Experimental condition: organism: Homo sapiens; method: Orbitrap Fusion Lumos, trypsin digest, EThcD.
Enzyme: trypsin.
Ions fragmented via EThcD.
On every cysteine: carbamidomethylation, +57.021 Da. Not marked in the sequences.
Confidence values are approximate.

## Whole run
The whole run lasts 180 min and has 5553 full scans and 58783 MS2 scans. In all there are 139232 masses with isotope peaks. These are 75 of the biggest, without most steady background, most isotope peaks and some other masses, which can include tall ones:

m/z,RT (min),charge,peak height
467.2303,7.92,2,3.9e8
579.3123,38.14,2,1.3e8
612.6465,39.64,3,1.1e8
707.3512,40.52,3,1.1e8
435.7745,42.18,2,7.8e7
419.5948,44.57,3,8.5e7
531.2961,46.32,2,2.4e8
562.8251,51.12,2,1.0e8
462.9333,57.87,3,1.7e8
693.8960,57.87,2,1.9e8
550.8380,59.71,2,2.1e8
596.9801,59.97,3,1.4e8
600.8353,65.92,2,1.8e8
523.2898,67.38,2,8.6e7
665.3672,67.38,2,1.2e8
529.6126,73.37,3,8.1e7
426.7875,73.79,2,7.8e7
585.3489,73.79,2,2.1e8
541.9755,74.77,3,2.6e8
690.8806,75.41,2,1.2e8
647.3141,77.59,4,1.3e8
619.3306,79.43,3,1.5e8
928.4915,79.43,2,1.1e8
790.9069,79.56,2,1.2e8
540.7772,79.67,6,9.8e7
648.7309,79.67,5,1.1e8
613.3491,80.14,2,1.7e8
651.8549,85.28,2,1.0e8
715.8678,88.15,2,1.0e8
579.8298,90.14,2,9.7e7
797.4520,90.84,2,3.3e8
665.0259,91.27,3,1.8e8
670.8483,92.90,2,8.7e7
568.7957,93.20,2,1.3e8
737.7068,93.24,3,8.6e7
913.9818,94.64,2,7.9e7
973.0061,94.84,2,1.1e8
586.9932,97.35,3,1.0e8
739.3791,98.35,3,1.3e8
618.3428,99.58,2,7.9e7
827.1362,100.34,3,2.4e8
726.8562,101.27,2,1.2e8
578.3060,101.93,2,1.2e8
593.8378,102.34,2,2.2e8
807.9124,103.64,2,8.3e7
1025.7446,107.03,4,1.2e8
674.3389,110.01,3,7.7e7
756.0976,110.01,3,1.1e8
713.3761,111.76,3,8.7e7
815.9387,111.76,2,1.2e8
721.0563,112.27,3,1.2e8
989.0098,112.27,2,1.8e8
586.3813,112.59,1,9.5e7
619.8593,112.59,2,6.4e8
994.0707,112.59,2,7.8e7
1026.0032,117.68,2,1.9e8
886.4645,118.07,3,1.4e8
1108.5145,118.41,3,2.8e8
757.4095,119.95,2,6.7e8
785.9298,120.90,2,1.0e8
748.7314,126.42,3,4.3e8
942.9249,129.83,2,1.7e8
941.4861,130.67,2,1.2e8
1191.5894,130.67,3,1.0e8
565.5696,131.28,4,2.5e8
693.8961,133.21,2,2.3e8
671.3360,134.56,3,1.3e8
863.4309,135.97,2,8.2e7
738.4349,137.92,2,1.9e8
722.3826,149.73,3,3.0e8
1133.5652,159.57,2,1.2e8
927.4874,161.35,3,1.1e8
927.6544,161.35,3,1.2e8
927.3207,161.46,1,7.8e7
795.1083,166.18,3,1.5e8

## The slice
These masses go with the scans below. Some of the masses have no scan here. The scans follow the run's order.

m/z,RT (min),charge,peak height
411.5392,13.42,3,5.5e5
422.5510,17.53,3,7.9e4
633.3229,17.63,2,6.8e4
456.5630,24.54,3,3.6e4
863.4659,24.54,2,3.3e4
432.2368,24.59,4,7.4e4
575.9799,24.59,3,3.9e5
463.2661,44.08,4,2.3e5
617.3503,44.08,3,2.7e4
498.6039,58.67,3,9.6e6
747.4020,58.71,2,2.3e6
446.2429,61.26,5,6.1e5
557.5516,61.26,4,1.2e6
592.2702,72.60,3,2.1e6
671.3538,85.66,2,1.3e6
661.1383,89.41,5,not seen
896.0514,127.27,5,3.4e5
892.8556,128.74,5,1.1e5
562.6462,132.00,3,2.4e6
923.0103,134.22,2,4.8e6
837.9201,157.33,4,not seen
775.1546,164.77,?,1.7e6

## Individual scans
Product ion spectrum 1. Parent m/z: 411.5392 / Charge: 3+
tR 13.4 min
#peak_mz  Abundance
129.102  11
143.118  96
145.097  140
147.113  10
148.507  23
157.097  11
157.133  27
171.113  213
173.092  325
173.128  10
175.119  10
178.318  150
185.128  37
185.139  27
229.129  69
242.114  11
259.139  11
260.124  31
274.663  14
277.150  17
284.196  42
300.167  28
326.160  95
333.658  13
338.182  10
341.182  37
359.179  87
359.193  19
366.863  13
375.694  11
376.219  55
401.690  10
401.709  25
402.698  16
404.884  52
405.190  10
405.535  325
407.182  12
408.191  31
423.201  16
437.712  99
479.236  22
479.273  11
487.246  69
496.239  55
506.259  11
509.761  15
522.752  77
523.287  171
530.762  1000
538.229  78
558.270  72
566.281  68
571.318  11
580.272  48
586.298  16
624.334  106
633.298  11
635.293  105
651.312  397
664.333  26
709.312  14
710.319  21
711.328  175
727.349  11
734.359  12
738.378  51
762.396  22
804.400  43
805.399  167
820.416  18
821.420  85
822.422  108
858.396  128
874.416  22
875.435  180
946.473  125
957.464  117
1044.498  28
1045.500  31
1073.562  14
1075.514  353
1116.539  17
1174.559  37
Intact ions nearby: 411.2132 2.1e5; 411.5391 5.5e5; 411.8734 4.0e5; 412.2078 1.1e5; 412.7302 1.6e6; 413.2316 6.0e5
Peptide candidates:
#1 TASVFTNHAER: 99%
Peaks accounted for: {"a(2)": 145.10, "b(2)": 173.09, "y(1)": 175.12, "b(3)-H2O": 242.11, "b(3)": 260.12, "c(3)": 277.15, "b(4)-H2O": 341.18, "z(3)": 359.18, "b(4)": 359.19, "c(4)": 376.22, "precursor-H2O+++": 405.54, "y(7)++": 437.71, "z(8)++": 479.24, "y(8)++": 487.25, "z(4)": 496.24, "b(5)": 506.26, "z(9)++": 522.75, "c(5)": 523.29, "y(9)++": 530.76, "z(10)++": 558.27, "y(10)++": 566.28, "c(6)": 624.33, "y(6)-NH3": 710.32, "z(6)": 711.33, "y(6)": 727.35, "c(7)": 738.38, "y(7)": 874.42, "c(8)": 875.44, "c(9)": 946.47, "z(8)": 957.46, "z(9)": 1044.50, "z(9)+H": 1045.50, "c(10)": 1075.51, "z(10)+H": 1116.54}

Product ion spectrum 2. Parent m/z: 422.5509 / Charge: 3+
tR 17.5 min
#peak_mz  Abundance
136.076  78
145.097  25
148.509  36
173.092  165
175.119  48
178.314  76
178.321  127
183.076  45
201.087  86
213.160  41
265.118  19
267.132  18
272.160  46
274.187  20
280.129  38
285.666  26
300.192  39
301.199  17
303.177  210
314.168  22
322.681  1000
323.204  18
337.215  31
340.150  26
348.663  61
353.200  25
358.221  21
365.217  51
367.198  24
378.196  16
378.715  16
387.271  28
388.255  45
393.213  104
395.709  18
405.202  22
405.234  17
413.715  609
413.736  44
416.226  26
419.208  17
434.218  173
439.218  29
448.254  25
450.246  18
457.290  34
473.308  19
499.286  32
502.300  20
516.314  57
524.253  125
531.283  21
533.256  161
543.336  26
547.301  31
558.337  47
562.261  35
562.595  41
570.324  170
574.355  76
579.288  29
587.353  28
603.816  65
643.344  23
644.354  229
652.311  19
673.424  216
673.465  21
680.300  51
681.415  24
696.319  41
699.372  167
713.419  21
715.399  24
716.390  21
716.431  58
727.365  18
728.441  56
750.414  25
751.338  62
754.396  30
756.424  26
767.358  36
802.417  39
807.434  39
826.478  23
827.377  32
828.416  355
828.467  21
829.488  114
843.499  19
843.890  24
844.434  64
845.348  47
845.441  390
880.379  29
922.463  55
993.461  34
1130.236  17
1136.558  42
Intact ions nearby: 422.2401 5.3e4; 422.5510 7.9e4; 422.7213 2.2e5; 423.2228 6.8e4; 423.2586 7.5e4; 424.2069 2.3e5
Peptide candidates:
#1 KQLEAYGDDVK: 99%
Peaks accounted for: {"Imm-Y": 136.08, "y(5)++": 267.13, "c(2)": 274.19, "b(5)++": 285.67, "y(6)-NH3++": 340.15, "y(6)++": 348.66, "b(6)++": 367.20, "c(3)": 387.27, "b(7)++": 395.71, "b(4)": 499.29, "c(4)": 516.31, "y(5)": 533.26, "b(5)": 570.32, "c(5)": 587.35, "z(6)": 680.30, "y(6)": 696.32, "c(6)": 750.41, "z(7)": 751.34, "y(7)": 767.36, "c(7)": 807.43, "z(8)": 880.38, "c(8)": 922.46, "z(9)": 993.46, "c(10)": 1136.56}
Likely also present: TAVTVQVK (2+), giving b(2) 173.09, b(3) 272.16, y(4) 473.31, y(5) 574.36, y(6) 673.42

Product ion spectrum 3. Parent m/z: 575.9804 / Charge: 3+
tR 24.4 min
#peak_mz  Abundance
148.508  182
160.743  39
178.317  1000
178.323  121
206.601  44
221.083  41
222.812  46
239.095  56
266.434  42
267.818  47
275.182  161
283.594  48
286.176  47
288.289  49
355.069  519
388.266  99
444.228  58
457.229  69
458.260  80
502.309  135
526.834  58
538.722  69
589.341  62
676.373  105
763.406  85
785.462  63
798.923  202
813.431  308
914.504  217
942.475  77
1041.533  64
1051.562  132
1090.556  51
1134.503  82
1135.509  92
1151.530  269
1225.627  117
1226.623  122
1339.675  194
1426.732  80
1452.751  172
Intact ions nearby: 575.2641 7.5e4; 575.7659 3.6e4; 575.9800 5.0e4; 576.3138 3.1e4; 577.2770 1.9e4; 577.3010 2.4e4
Peptide candidates:
#1 RTLNSSHEVNALSVAK: 99%
Peaks accounted for: {"c(2)": 275.18, "y(6)-NH3++": 286.18, "c(3)": 388.27, "c(4)": 502.31, "c(5)": 589.34, "c(6)": 676.37, "c(14)++": 763.41, "z(8)": 785.46, "c(15)++": 798.92, "c(7)": 813.43, "z(9)": 914.50, "c(8)": 942.48, "c(9)": 1041.53, "z(10)": 1051.56, "z(12)": 1225.63, "c(11)": 1226.62, "z(13)": 1339.68, "c(13)": 1426.73, "z(14)": 1452.75}

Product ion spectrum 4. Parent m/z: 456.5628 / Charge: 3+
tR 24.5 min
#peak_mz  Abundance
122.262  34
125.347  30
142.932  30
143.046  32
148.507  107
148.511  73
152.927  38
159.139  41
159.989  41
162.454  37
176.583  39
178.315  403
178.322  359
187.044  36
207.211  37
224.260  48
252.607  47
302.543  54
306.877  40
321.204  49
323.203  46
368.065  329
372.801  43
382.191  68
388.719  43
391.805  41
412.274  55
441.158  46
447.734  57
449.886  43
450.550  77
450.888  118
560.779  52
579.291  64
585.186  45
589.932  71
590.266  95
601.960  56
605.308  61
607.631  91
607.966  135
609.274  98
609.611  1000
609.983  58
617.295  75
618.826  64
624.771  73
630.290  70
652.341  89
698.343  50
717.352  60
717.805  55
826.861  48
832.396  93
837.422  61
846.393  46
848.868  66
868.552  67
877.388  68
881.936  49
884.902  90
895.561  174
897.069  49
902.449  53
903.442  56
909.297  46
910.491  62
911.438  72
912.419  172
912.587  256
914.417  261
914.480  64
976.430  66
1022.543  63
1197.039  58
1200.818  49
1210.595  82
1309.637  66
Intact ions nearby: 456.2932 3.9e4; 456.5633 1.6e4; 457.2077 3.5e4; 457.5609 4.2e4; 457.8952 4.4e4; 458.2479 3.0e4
Peptide candidates:
#1 FRTTEQGEMIR: 40%
Peaks accounted for: {"c(2)": 321.20, "b(6)++": 382.19, "precursor-NH3+++": 450.89, "y(5)": 605.31, "c(5)": 652.34, "z(6)": 717.35, "c(7)": 837.42, "z(7)": 846.39, "c(10)": 1210.60}

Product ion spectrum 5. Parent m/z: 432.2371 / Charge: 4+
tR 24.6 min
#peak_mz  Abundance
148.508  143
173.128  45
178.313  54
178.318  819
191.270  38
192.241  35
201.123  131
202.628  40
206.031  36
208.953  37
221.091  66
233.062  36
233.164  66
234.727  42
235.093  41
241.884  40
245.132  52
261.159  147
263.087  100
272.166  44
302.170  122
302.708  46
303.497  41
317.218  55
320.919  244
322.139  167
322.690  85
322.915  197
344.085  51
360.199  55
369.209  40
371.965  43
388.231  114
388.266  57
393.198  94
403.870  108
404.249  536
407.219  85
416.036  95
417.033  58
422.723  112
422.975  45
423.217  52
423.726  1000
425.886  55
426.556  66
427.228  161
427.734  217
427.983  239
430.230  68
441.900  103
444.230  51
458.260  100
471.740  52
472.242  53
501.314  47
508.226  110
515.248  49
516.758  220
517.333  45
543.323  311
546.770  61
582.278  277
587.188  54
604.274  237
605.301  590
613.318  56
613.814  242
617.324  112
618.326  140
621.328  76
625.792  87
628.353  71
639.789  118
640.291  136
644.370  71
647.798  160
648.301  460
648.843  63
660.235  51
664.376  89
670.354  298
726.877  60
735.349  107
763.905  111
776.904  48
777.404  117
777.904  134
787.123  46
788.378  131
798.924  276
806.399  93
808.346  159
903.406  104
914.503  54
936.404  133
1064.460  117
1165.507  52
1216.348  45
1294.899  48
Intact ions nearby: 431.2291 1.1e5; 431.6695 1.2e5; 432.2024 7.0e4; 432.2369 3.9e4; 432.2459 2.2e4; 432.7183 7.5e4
The same neutral mass as scan 3, in a different charge state and at about the same time. The peaks in common include that scan's c(3), c(15)++ and z(9).
Peptide candidates:
#1 RTLNSSHEVNALSVAK: 99%
Peaks accounted for: {"y(2)-NH3": 201.12, "y(4)++": 202.63, "y(3)": 317.22, "z(4)": 388.23, "c(3)": 388.27, "b(11)+++": 403.87, "y(4)": 404.25, "c(7)++": 407.22, "precursor-H2O++++": 427.73, "precursor-NH3++++": 427.98, "c(8)++": 471.74, "c(8)++ M+1": 472.24, "z(5)": 501.31, "y(5)": 517.33, "b(11)++": 605.30, "z(12)++": 613.32, "c(11)++": 613.81, "y(12)++": 621.33, "c(12)++": 670.35, "z(14)++": 726.88, "y(15)-NH3++": 776.90, "z(15)++": 777.40, "z(15)++ M+1": 777.90, "c(15)++": 798.92, "z(9)": 914.50}

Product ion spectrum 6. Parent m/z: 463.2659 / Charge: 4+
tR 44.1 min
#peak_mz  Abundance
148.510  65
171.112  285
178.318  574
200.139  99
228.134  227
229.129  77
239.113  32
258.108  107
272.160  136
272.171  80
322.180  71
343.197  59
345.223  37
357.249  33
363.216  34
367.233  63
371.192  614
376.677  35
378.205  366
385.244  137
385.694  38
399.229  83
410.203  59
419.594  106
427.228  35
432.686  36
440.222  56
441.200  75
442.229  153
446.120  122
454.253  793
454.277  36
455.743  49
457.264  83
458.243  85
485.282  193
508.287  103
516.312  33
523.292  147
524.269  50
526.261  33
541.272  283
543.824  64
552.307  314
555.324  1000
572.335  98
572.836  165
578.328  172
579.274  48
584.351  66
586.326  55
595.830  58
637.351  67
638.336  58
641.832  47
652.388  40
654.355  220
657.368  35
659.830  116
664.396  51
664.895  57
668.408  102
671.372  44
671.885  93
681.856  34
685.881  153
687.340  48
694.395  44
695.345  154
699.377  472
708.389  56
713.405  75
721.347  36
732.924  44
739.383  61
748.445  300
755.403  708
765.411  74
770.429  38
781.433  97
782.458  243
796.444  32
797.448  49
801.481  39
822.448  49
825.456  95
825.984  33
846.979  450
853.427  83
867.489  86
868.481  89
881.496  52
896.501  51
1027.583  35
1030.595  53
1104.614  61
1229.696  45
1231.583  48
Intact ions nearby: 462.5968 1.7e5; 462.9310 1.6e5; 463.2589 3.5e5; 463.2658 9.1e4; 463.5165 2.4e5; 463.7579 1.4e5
Peptide candidates:
#1 THGLKPPQPLGLAHVER: 99%
Peaks accounted for: {"b(2)": 239.11, "z(4)": 524.27, "c(10)++": 543.82, "z(10)++": 552.31, "c(11)++": 572.34, "z(16)+++": 578.33, "y(12)++": 657.37, "c(13)++": 664.40, "c(13)++ M+1": 664.90, "z(6)": 708.39, "z(13)++": 713.41, "c(14)++": 732.92, "c(7)": 748.45, "z(7)": 765.41, "y(7)": 781.43, "c(15)++": 782.46, "c(16)++": 846.98, "z(10)+H": 1104.61}

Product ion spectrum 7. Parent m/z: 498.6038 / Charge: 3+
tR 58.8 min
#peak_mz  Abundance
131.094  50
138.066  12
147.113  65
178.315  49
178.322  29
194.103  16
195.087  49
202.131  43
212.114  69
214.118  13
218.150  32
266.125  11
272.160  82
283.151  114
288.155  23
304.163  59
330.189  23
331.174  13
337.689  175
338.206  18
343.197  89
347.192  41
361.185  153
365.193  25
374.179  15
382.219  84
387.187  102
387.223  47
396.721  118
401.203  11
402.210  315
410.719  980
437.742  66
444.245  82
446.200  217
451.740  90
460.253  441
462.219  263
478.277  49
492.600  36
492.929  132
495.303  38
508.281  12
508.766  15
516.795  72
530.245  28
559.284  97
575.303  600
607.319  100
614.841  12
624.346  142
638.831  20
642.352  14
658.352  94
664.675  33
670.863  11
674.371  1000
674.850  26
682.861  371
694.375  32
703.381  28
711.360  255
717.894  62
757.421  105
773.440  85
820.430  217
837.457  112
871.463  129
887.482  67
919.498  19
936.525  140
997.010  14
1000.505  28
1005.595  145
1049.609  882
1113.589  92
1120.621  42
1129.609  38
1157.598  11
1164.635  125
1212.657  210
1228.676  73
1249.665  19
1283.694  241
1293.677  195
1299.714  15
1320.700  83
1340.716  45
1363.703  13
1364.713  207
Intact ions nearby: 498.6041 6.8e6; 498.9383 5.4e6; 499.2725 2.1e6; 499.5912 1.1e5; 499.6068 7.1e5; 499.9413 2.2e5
Peptide candidates:
#1 HGAVLENVVIDEAK: 99%
Peaks accounted for: {"z(1)": 131.09, "y(1)": 147.11, "b(2)": 195.09, "z(2)": 202.13, "c(2)": 212.11, "internal-NV": 214.12, "y(2)": 218.15, "b(3)": 266.13, "c(3)": 283.15, "y(5)++": 288.16, "b(6)++": 304.16, "z(3)": 331.17, "y(6)++": 337.69, "y(3)": 347.19, "b(7)++": 361.19, "b(4)": 365.19, "c(4)": 382.22, "y(7)++": 387.22, "b(8)++": 410.72, "y(8)++": 444.25, "z(4)": 446.20, "b(9)-NH3++": 451.74, "b(9)++": 460.25, "y(4)": 462.22, "b(5)": 478.28, "precursor-H2O+++": 492.60, "precursor-NH3+++": 492.93, "c(5)": 495.30, "b(10)-NH3++": 508.28, "y(9)++": 508.77, "b(10)++": 516.80, "z(5)": 559.28, "y(5)": 575.30, "b(6)": 607.32, "y(11)++": 614.84, "c(6)": 624.35, "b(12)++": 638.83, "z(12)++": 642.35, "z(6)": 658.35, "z(13)++": 670.86, "y(6)": 674.37, "c(13)++": 682.86, "z(7)": 757.42, "y(7)": 773.44, "b(8)": 820.43, "c(8)": 837.46, "z(8)": 871.46, "y(8)": 887.48, "b(9)": 919.50, "c(9)": 936.53, "z(9)": 1000.51, "c(10)": 1049.61, "z(10)": 1113.59, "y(10)": 1129.61, "c(11)": 1164.64, "z(11)": 1212.66, "y(11)": 1228.68, "z(12)": 1283.69, "c(12)": 1293.68, "y(12)": 1299.71, "z(13)": 1340.72, "c(13)-H": 1363.70, "c(13)": 1364.71}

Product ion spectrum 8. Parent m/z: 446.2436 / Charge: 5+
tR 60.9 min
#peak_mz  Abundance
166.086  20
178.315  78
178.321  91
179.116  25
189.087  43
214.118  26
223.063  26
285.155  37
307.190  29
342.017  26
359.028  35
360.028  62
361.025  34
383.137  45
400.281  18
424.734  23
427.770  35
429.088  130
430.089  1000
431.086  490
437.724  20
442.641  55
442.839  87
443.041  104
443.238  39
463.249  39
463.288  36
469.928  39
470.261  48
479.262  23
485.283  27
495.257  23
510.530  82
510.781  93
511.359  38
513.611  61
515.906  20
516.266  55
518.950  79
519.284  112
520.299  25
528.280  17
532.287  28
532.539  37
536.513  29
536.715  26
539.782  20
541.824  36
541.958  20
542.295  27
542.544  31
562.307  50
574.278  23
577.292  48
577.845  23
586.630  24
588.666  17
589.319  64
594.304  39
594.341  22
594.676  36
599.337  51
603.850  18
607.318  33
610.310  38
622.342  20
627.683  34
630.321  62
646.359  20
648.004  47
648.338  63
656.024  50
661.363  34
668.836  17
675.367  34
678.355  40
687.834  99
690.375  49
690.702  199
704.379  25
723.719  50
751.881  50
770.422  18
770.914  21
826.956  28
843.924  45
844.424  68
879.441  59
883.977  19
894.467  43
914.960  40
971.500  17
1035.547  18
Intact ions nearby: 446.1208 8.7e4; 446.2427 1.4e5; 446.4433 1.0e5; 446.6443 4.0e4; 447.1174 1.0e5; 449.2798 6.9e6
Peptide candidates:
#1 TSGTVNIFGHDLDKSPAALKR: 99%
Peaks accounted for: {"b(2)": 189.09, "z(3)": 400.28, "z(8)++": 427.77, "precursor-H2O^5": 442.64, "precursor-NH3^5": 442.84, "precursor-NH3^5 M+1": 443.04, "precursor-NH3^5 M+2": 443.24, "c(5)": 463.25, "y(13)+++": 469.93, "y(13)+++ M+1": 470.26, "z(9)++": 485.28, "z(14)+++": 513.61, "c(10)++": 516.27, "y(14)+++": 518.95, "y(14)+++ M+1": 519.28, "z(10)++": 541.82, "c(6)": 577.29, "c(17)+++": 586.63, "z(16)+++": 589.32, "z(11)++": 599.34, "c(18)+++": 610.31, "z(17)+++": 622.34, "y(17)+++": 627.68, "c(12)++": 630.32, "c(19)+++": 648.00, "c(19)+++ M+1": 648.34, "z(18)+++": 656.02, "y(18)+++": 661.36, "c(13)++": 687.83, "c(7)": 690.38, "c(20)+++": 690.70, "c(14)++": 751.88, "c(16)++": 843.92, "c(16)++ M+1": 844.42, "c(17)++": 879.44, "c(9)": 894.47, "c(18)++": 914.96, "c(19)++": 971.50, "c(20)++": 1035.55}

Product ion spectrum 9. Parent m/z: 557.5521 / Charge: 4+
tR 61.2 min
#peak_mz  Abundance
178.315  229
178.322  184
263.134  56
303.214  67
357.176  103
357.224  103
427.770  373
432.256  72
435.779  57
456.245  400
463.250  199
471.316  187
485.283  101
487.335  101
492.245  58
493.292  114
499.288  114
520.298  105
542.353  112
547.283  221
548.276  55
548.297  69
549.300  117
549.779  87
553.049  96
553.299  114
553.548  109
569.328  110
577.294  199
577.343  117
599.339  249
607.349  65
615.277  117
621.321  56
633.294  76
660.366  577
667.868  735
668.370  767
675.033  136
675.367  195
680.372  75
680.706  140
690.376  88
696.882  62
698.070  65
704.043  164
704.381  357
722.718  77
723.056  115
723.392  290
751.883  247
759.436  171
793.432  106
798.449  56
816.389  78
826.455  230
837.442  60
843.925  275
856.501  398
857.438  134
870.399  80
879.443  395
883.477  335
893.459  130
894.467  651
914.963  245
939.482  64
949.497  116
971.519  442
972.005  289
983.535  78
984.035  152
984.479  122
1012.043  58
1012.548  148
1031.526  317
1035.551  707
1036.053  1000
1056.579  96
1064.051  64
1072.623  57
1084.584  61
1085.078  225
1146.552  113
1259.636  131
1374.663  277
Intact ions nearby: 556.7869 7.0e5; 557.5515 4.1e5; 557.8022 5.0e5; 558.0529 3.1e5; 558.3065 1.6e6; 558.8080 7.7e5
Same neutral mass as scan 8, at another charge and at about the same time. The peaks in common include scan 8's c(14)++, c(16)++, c(17)++, c(18)++, c(20)++, z(8)++, z(9)++ and z(11)++.
Peptide candidates:
#1 TSGTVNIFGHDLDKSPAALKR: 99%
Peaks accounted for: {"c(3)": 263.13, "y(2)": 303.21, "z(8)++": 427.77, "y(8)++": 435.78, "c(5)": 463.25, "z(4)": 471.32, "z(9)++": 485.28, "y(4)": 487.34, "y(9)++": 493.29, "z(5)": 542.35, "precursor-H2O++++": 553.05, "precursor-NH3++++": 553.30, "precursor-NH3++++ M+1": 553.55, "c(6)": 577.29, "z(11)++": 599.34, "y(11)++": 607.35, "z(12)++": 667.87, "z(12)++ M+1": 668.37, "z(19)+++": 675.03, "z(19)+++ M+1": 675.37, "y(19)+++": 680.37, "y(19)+++ M+1": 680.71, "c(7)": 690.38, "z(20)+++": 704.04, "z(20)+++ M+1": 704.38, "c(14)++": 751.88, "z(15)++": 826.46, "c(8)": 837.44, "c(16)++": 843.93, "c(17)++": 879.44, "z(16)++": 883.48, "c(9)-H": 893.46, "c(9)": 894.47, "c(18)++": 914.96, "z(18)++": 983.54, "z(18)++ M+1": 984.04, "z(19)++": 1012.04, "c(10)": 1031.53, "c(20)++": 1035.55, "c(20)++ M+1": 1036.05, "c(11)": 1146.55, "c(12)": 1259.64, "c(13)": 1374.66}
Likely also present: AGDLVIDGSIR (2+), giving b(4) 357.18, y(4) 432.26, b(5) 456.25, y(5) 547.28, b(6) 569.33, y(6) 660.37, y(7) 759.44

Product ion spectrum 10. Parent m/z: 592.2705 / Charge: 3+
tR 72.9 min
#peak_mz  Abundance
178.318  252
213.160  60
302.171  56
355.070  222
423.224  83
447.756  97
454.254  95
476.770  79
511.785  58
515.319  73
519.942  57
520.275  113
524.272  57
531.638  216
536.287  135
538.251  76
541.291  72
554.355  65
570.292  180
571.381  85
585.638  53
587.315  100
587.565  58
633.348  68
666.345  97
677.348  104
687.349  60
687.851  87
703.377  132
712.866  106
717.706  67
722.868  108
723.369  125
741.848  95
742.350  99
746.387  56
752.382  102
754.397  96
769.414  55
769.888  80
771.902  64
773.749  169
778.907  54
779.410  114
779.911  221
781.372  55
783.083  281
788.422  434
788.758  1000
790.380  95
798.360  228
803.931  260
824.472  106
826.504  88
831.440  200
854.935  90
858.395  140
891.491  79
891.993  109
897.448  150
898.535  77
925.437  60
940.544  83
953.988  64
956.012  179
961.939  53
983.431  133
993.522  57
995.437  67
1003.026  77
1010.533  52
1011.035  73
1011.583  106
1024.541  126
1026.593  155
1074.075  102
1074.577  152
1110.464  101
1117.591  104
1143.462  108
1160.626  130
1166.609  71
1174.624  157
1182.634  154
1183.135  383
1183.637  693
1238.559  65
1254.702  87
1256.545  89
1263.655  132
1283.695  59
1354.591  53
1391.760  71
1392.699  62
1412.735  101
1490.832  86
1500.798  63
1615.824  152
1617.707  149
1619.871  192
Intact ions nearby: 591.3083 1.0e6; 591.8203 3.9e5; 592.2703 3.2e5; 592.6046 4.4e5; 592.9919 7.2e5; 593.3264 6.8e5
Peptide candidates:
#1 YEIDKDSDCLFVDR: 90%
Peaks accounted for: {"c(3)": 423.22, "y(4)": 536.29, "c(4)": 538.25, "z(5)": 633.35, "c(5)": 666.35, "y(12)++": 741.85, "y(12)++ M+1": 742.35, "c(6)": 781.37, "z(13)++": 798.36, "c(8)": 983.43, "z(8)": 995.44, "z(9)": 1110.46, "c(9)": 1143.46, "z(10)": 1238.56, "c(10)": 1256.55, "z(11)+H": 1354.59, "c(13)": 1617.71}

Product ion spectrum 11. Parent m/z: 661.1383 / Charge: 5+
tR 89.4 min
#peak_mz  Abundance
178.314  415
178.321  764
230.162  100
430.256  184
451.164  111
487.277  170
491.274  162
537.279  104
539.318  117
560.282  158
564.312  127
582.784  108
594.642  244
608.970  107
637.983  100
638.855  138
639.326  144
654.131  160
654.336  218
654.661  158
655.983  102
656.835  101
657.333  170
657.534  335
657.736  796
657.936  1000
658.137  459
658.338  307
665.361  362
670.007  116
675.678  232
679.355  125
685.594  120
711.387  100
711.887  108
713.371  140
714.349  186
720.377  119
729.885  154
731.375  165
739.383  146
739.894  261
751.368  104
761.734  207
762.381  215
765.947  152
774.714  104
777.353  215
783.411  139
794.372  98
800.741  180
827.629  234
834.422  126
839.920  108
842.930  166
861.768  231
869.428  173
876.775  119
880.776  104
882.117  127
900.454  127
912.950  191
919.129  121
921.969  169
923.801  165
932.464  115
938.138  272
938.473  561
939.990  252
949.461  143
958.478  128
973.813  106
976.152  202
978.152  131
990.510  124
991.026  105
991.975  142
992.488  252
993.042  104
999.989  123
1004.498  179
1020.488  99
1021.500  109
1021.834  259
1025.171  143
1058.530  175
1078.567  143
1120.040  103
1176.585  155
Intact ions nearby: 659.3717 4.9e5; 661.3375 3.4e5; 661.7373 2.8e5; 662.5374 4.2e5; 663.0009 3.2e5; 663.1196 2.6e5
Peptide candidates:
#1 KFHGTVQHISPATGSEFSLLQADNATGNFVK: 99%
Peaks accounted for: {"z(2)": 230.16, "c(3)": 430.26, "c(4)": 487.28, "z(4)": 491.27, "y(5)": 564.31, "y(11)++": 582.78, "b(17)+++": 608.97, "b(18)+++": 637.98, "y(12)++": 639.33, "precursor-H2O^5": 657.53, "precursor-NH3^5": 657.74, "precursor-NH3^5 M+1": 657.94, "precursor-NH3^5 M+2": 658.14, "precursor-NH3^5 M+3": 658.34, "y(6)": 665.36, "b(19)+++": 675.68, "c(13)++": 711.39, "c(13)++ M+1": 711.89, "b(20)+++": 713.37, "z(7)": 720.38, "b(14)++": 731.38, "y(14)++": 739.38, "c(14)++": 739.89, "c(21)+++": 761.73, "c(15)++": 783.41, "z(8)": 834.42, "c(24)+++": 861.77, "z(16)++": 869.43, "b(17)++": 912.95, "c(26)+++": 919.13, "b(27)+++": 932.46, "c(27)+++": 938.14, "c(27)+++ M+1": 938.47, "z(28)+++": 958.48, "c(28)+++": 976.15, "z(19)++": 991.98, "y(19)++": 999.99, "b(19)-NH3++": 1004.50, "z(10)": 1020.49, "z(10)+H": 1021.50, "c(29)+++": 1025.17, "y(30)+++": 1058.53}

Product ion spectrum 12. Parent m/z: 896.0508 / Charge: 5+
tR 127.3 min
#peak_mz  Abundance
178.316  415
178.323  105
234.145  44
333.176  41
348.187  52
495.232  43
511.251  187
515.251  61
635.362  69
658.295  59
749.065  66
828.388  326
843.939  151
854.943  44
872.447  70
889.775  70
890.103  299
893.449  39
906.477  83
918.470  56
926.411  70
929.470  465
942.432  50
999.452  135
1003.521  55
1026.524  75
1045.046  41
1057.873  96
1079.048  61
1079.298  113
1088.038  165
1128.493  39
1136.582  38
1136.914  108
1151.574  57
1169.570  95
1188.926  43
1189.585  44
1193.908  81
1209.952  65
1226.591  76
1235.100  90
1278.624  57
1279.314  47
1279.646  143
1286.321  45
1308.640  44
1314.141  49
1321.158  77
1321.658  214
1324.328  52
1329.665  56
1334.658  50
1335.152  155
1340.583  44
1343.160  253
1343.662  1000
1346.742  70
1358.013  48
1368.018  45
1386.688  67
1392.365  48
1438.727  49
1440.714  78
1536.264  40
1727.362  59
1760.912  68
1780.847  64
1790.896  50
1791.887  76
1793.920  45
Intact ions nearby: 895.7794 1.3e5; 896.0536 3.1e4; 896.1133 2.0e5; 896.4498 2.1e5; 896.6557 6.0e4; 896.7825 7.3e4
Peptide candidates:
#1 M[Oxidation]RGHQAAQLDPLGLWQRPAPADLSINHYGLTNADLDTTFR: 60%
Peaks accounted for: {"c(4)": 515.25, "c(16)++": 918.47, "y(25)+++": 929.47, "c(9)": 1026.52, "c(18)++": 1045.05, "z(32)+++": 1188.93, "z(12)+H": 1308.64, "y(24)-NH3++": 1321.16, "z(24)++": 1321.66, "y(24)++": 1329.67, "b(12)": 1334.66, "y(32)++": 1790.90}
Likely also present: AQHPLAAAEVIVEEVEGNPGYYNSK (3+), giving y(2) 234.15, y(3) 348.19, y(4) 511.25, y(7) 828.39, y(8) 942.43, y(9) 999.45, y(10) 1128.49

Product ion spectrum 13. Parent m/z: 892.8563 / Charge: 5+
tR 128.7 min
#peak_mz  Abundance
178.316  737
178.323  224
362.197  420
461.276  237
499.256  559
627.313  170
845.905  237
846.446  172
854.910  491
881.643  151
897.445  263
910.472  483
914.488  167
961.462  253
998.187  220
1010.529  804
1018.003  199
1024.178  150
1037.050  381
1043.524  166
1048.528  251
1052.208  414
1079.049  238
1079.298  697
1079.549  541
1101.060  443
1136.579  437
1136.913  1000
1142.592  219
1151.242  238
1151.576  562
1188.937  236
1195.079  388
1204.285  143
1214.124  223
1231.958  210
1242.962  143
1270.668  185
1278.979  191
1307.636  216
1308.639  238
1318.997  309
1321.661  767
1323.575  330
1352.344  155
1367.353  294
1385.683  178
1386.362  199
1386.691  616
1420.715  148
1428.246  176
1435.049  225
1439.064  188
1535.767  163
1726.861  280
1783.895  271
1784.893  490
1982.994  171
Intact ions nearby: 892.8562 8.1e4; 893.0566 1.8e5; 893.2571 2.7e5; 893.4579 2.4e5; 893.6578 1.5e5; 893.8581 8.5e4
Peptide candidates:
#1 MRGHQAAQLDPLGLWQRPAPADLSINHYGLTNADLDTTFR: 90%
Peaks accounted for: {"c(3)": 362.20, "c(4)": 499.26, "c(5)": 627.31, "c(15)++": 846.45, "c(8)": 897.45, "c(16)++": 910.47, "z(17)++": 961.46, "c(9)": 1010.53, "z(18)++": 1018.00, "c(18)++": 1037.05, "c(28)+++": 1052.21, "b(31)+++": 1136.91, "c(31)+++": 1142.59, "z(31)+++": 1151.24, "z(31)+++ M+1": 1151.58, "z(32)+++": 1188.94, "z(22)++": 1195.08, "c(33)+++": 1204.29, "c(22)++": 1214.12, "c(23)++": 1270.67, "z(35)+++": 1278.98, "z(12)": 1307.64, "z(12)+H": 1308.64, "z(24)++": 1321.66, "c(37)+++": 1352.34, "z(37)+++": 1367.35, "z(25)++": 1385.68, "z(38)+++": 1386.36, "z(38)+++ M+1": 1386.69, "c(39)+++": 1435.05, "b(16)-H2O": 1784.89}

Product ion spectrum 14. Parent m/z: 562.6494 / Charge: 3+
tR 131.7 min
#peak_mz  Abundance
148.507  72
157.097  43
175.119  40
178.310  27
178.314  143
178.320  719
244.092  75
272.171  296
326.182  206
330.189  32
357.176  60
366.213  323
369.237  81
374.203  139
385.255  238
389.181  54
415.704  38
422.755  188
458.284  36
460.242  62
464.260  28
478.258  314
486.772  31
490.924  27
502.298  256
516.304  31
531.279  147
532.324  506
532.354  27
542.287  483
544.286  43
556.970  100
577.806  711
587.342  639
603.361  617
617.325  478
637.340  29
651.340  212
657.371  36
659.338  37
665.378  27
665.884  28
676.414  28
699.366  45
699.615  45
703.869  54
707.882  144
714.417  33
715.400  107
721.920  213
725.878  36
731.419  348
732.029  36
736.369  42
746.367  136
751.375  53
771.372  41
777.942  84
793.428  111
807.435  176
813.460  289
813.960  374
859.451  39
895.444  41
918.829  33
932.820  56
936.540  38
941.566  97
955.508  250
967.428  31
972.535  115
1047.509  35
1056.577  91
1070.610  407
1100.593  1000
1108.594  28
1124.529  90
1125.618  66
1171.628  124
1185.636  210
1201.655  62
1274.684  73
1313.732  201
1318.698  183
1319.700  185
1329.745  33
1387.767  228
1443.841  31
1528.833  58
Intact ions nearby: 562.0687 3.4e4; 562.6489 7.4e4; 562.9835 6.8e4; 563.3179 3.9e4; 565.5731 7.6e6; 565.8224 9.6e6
Peptide candidates:
#1 DQIKDEIIQAFLPR: 70%
#2 DQLKDEIIQAFLPR: 20%
Peaks accounted for, assuming the first: {"y(1)": 175.12, "b(2)": 244.09, "y(2)": 272.17, "b(3)": 357.18, "y(6)++": 366.21, "z(3)": 369.24, "c(3)": 374.20, "y(3)": 385.26, "y(7)++": 422.76, "b(8)++": 478.26, "c(8)++": 486.77, "c(4)": 502.30, "z(4)": 516.30, "y(4)": 532.32, "b(9)++": 542.29, "precursor-NH3+++": 556.97, "b(10)++": 577.81, "z(5)": 587.34, "y(5)": 603.36, "c(5)": 617.33, "b(11)++": 651.34, "z(11)++": 657.37, "y(11)++": 665.38, "y(11)++ M+1": 665.88, "b(12)-NH3++": 699.37, "b(12)++": 707.88, "z(6)": 715.40, "y(12)++": 721.92, "y(6)": 731.42, "c(6)": 746.37, "z(13)++": 777.94, "c(7)": 859.45, "z(8)": 941.57, "b(8)": 955.51, "c(8)": 972.54, "z(9)": 1070.61, "c(9)": 1100.59, "c(10)": 1171.63, "z(10)": 1185.64, "y(10)": 1201.66, "z(11)": 1313.73, "c(11)": 1318.70, "c(11) M+1": 1319.70, "y(11)": 1329.75, "c(13)": 1528.83}

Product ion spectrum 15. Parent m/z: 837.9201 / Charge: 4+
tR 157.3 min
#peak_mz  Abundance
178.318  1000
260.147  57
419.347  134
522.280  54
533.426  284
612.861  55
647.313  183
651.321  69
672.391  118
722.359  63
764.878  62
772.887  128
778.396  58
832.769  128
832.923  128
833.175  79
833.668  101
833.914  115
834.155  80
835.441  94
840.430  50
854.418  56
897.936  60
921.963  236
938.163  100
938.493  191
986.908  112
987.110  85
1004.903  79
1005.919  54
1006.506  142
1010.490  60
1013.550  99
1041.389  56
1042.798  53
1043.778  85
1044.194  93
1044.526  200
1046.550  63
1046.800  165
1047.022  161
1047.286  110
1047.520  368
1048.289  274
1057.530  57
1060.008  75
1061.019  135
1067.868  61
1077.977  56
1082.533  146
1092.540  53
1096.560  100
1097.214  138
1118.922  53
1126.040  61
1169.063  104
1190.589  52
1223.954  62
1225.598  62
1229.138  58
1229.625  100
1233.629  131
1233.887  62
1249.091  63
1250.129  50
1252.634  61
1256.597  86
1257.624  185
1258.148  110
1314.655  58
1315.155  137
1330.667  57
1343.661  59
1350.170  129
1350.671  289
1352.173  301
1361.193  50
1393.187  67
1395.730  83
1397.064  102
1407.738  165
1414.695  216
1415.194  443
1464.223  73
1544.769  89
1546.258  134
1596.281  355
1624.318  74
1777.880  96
Peptide candidates:
#1 SDWLQRPLSETQISYAAEDAVHLAEVYTR: 99%
Peaks accounted for: {"z(2)": 260.15, "z(4)": 522.28, "c(5)": 647.31, "z(5)": 651.32, "z(6)": 722.36, "z(14)++": 764.88, "y(14)++": 772.89, "z(7)": 835.44, "y(15)++": 854.42, "y(16)++": 897.94, "z(18)++": 1010.49, "c(8)": 1013.55, "z(27)+++": 1044.19, "z(27)+++ M+1": 1044.53, "c(18)++": 1047.02, "c(18)++ M+1": 1047.52, "z(19)++": 1061.02, "z(28)+++": 1082.53, "z(21)++": 1169.06, "z(22)++": 1225.60, "c(10)": 1229.63, "z(11)": 1257.62, "c(23)++": 1314.66, "c(23)++ M+1": 1315.16, "c(11)": 1330.67, "c(24)++": 1350.17, "c(24)++ M+1": 1350.67, "z(24)++": 1352.17, "c(25)++": 1414.70, "c(25)++ M+1": 1415.19, "c(26)++": 1464.22, "y(14)": 1544.77, "c(28)++": 1596.28}

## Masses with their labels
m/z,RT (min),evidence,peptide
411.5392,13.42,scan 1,TASVFTNHAER
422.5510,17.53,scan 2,KQLEAYGDDVK
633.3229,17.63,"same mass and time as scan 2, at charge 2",KQLEAYGDDVK
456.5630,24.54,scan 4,FRTTEQGEMIR (only a guess)
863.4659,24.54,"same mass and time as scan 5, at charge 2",RTLNSSHEVNALSVAK
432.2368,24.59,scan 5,RTLNSSHEVNALSVAK
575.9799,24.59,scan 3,RTLNSSHEVNALSVAK
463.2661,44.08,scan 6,THGLKPPQPLGLAHVER
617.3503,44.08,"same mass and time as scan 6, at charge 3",THGLKPPQPLGLAHVER
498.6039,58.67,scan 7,HGAVLENVVIDEAK
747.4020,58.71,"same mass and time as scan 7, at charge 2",HGAVLENVVIDEAK
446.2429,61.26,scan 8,TSGTVNIFGHDLDKSPAALKR
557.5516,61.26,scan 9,TSGTVNIFGHDLDKSPAALKR
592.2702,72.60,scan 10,YEIDKDSDCLFVDR
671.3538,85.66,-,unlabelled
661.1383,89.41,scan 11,KFHGTVQHISPATGSEFSLLQADNATGNFVK
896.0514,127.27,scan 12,M[Oxidation]RGHQAAQLDPLGLWQRPAPADLSINHYGLTNADLDTTFR (uncertain)
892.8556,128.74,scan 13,MRGHQAAQLDPLGLWQRPAPADLSINHYGLTNADLDTTFR
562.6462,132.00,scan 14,DQIKDEIIQAFLPR (I or L uncertain)
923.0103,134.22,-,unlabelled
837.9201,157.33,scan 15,SDWLQRPLSETQISYAAEDAVHLAEVYTR
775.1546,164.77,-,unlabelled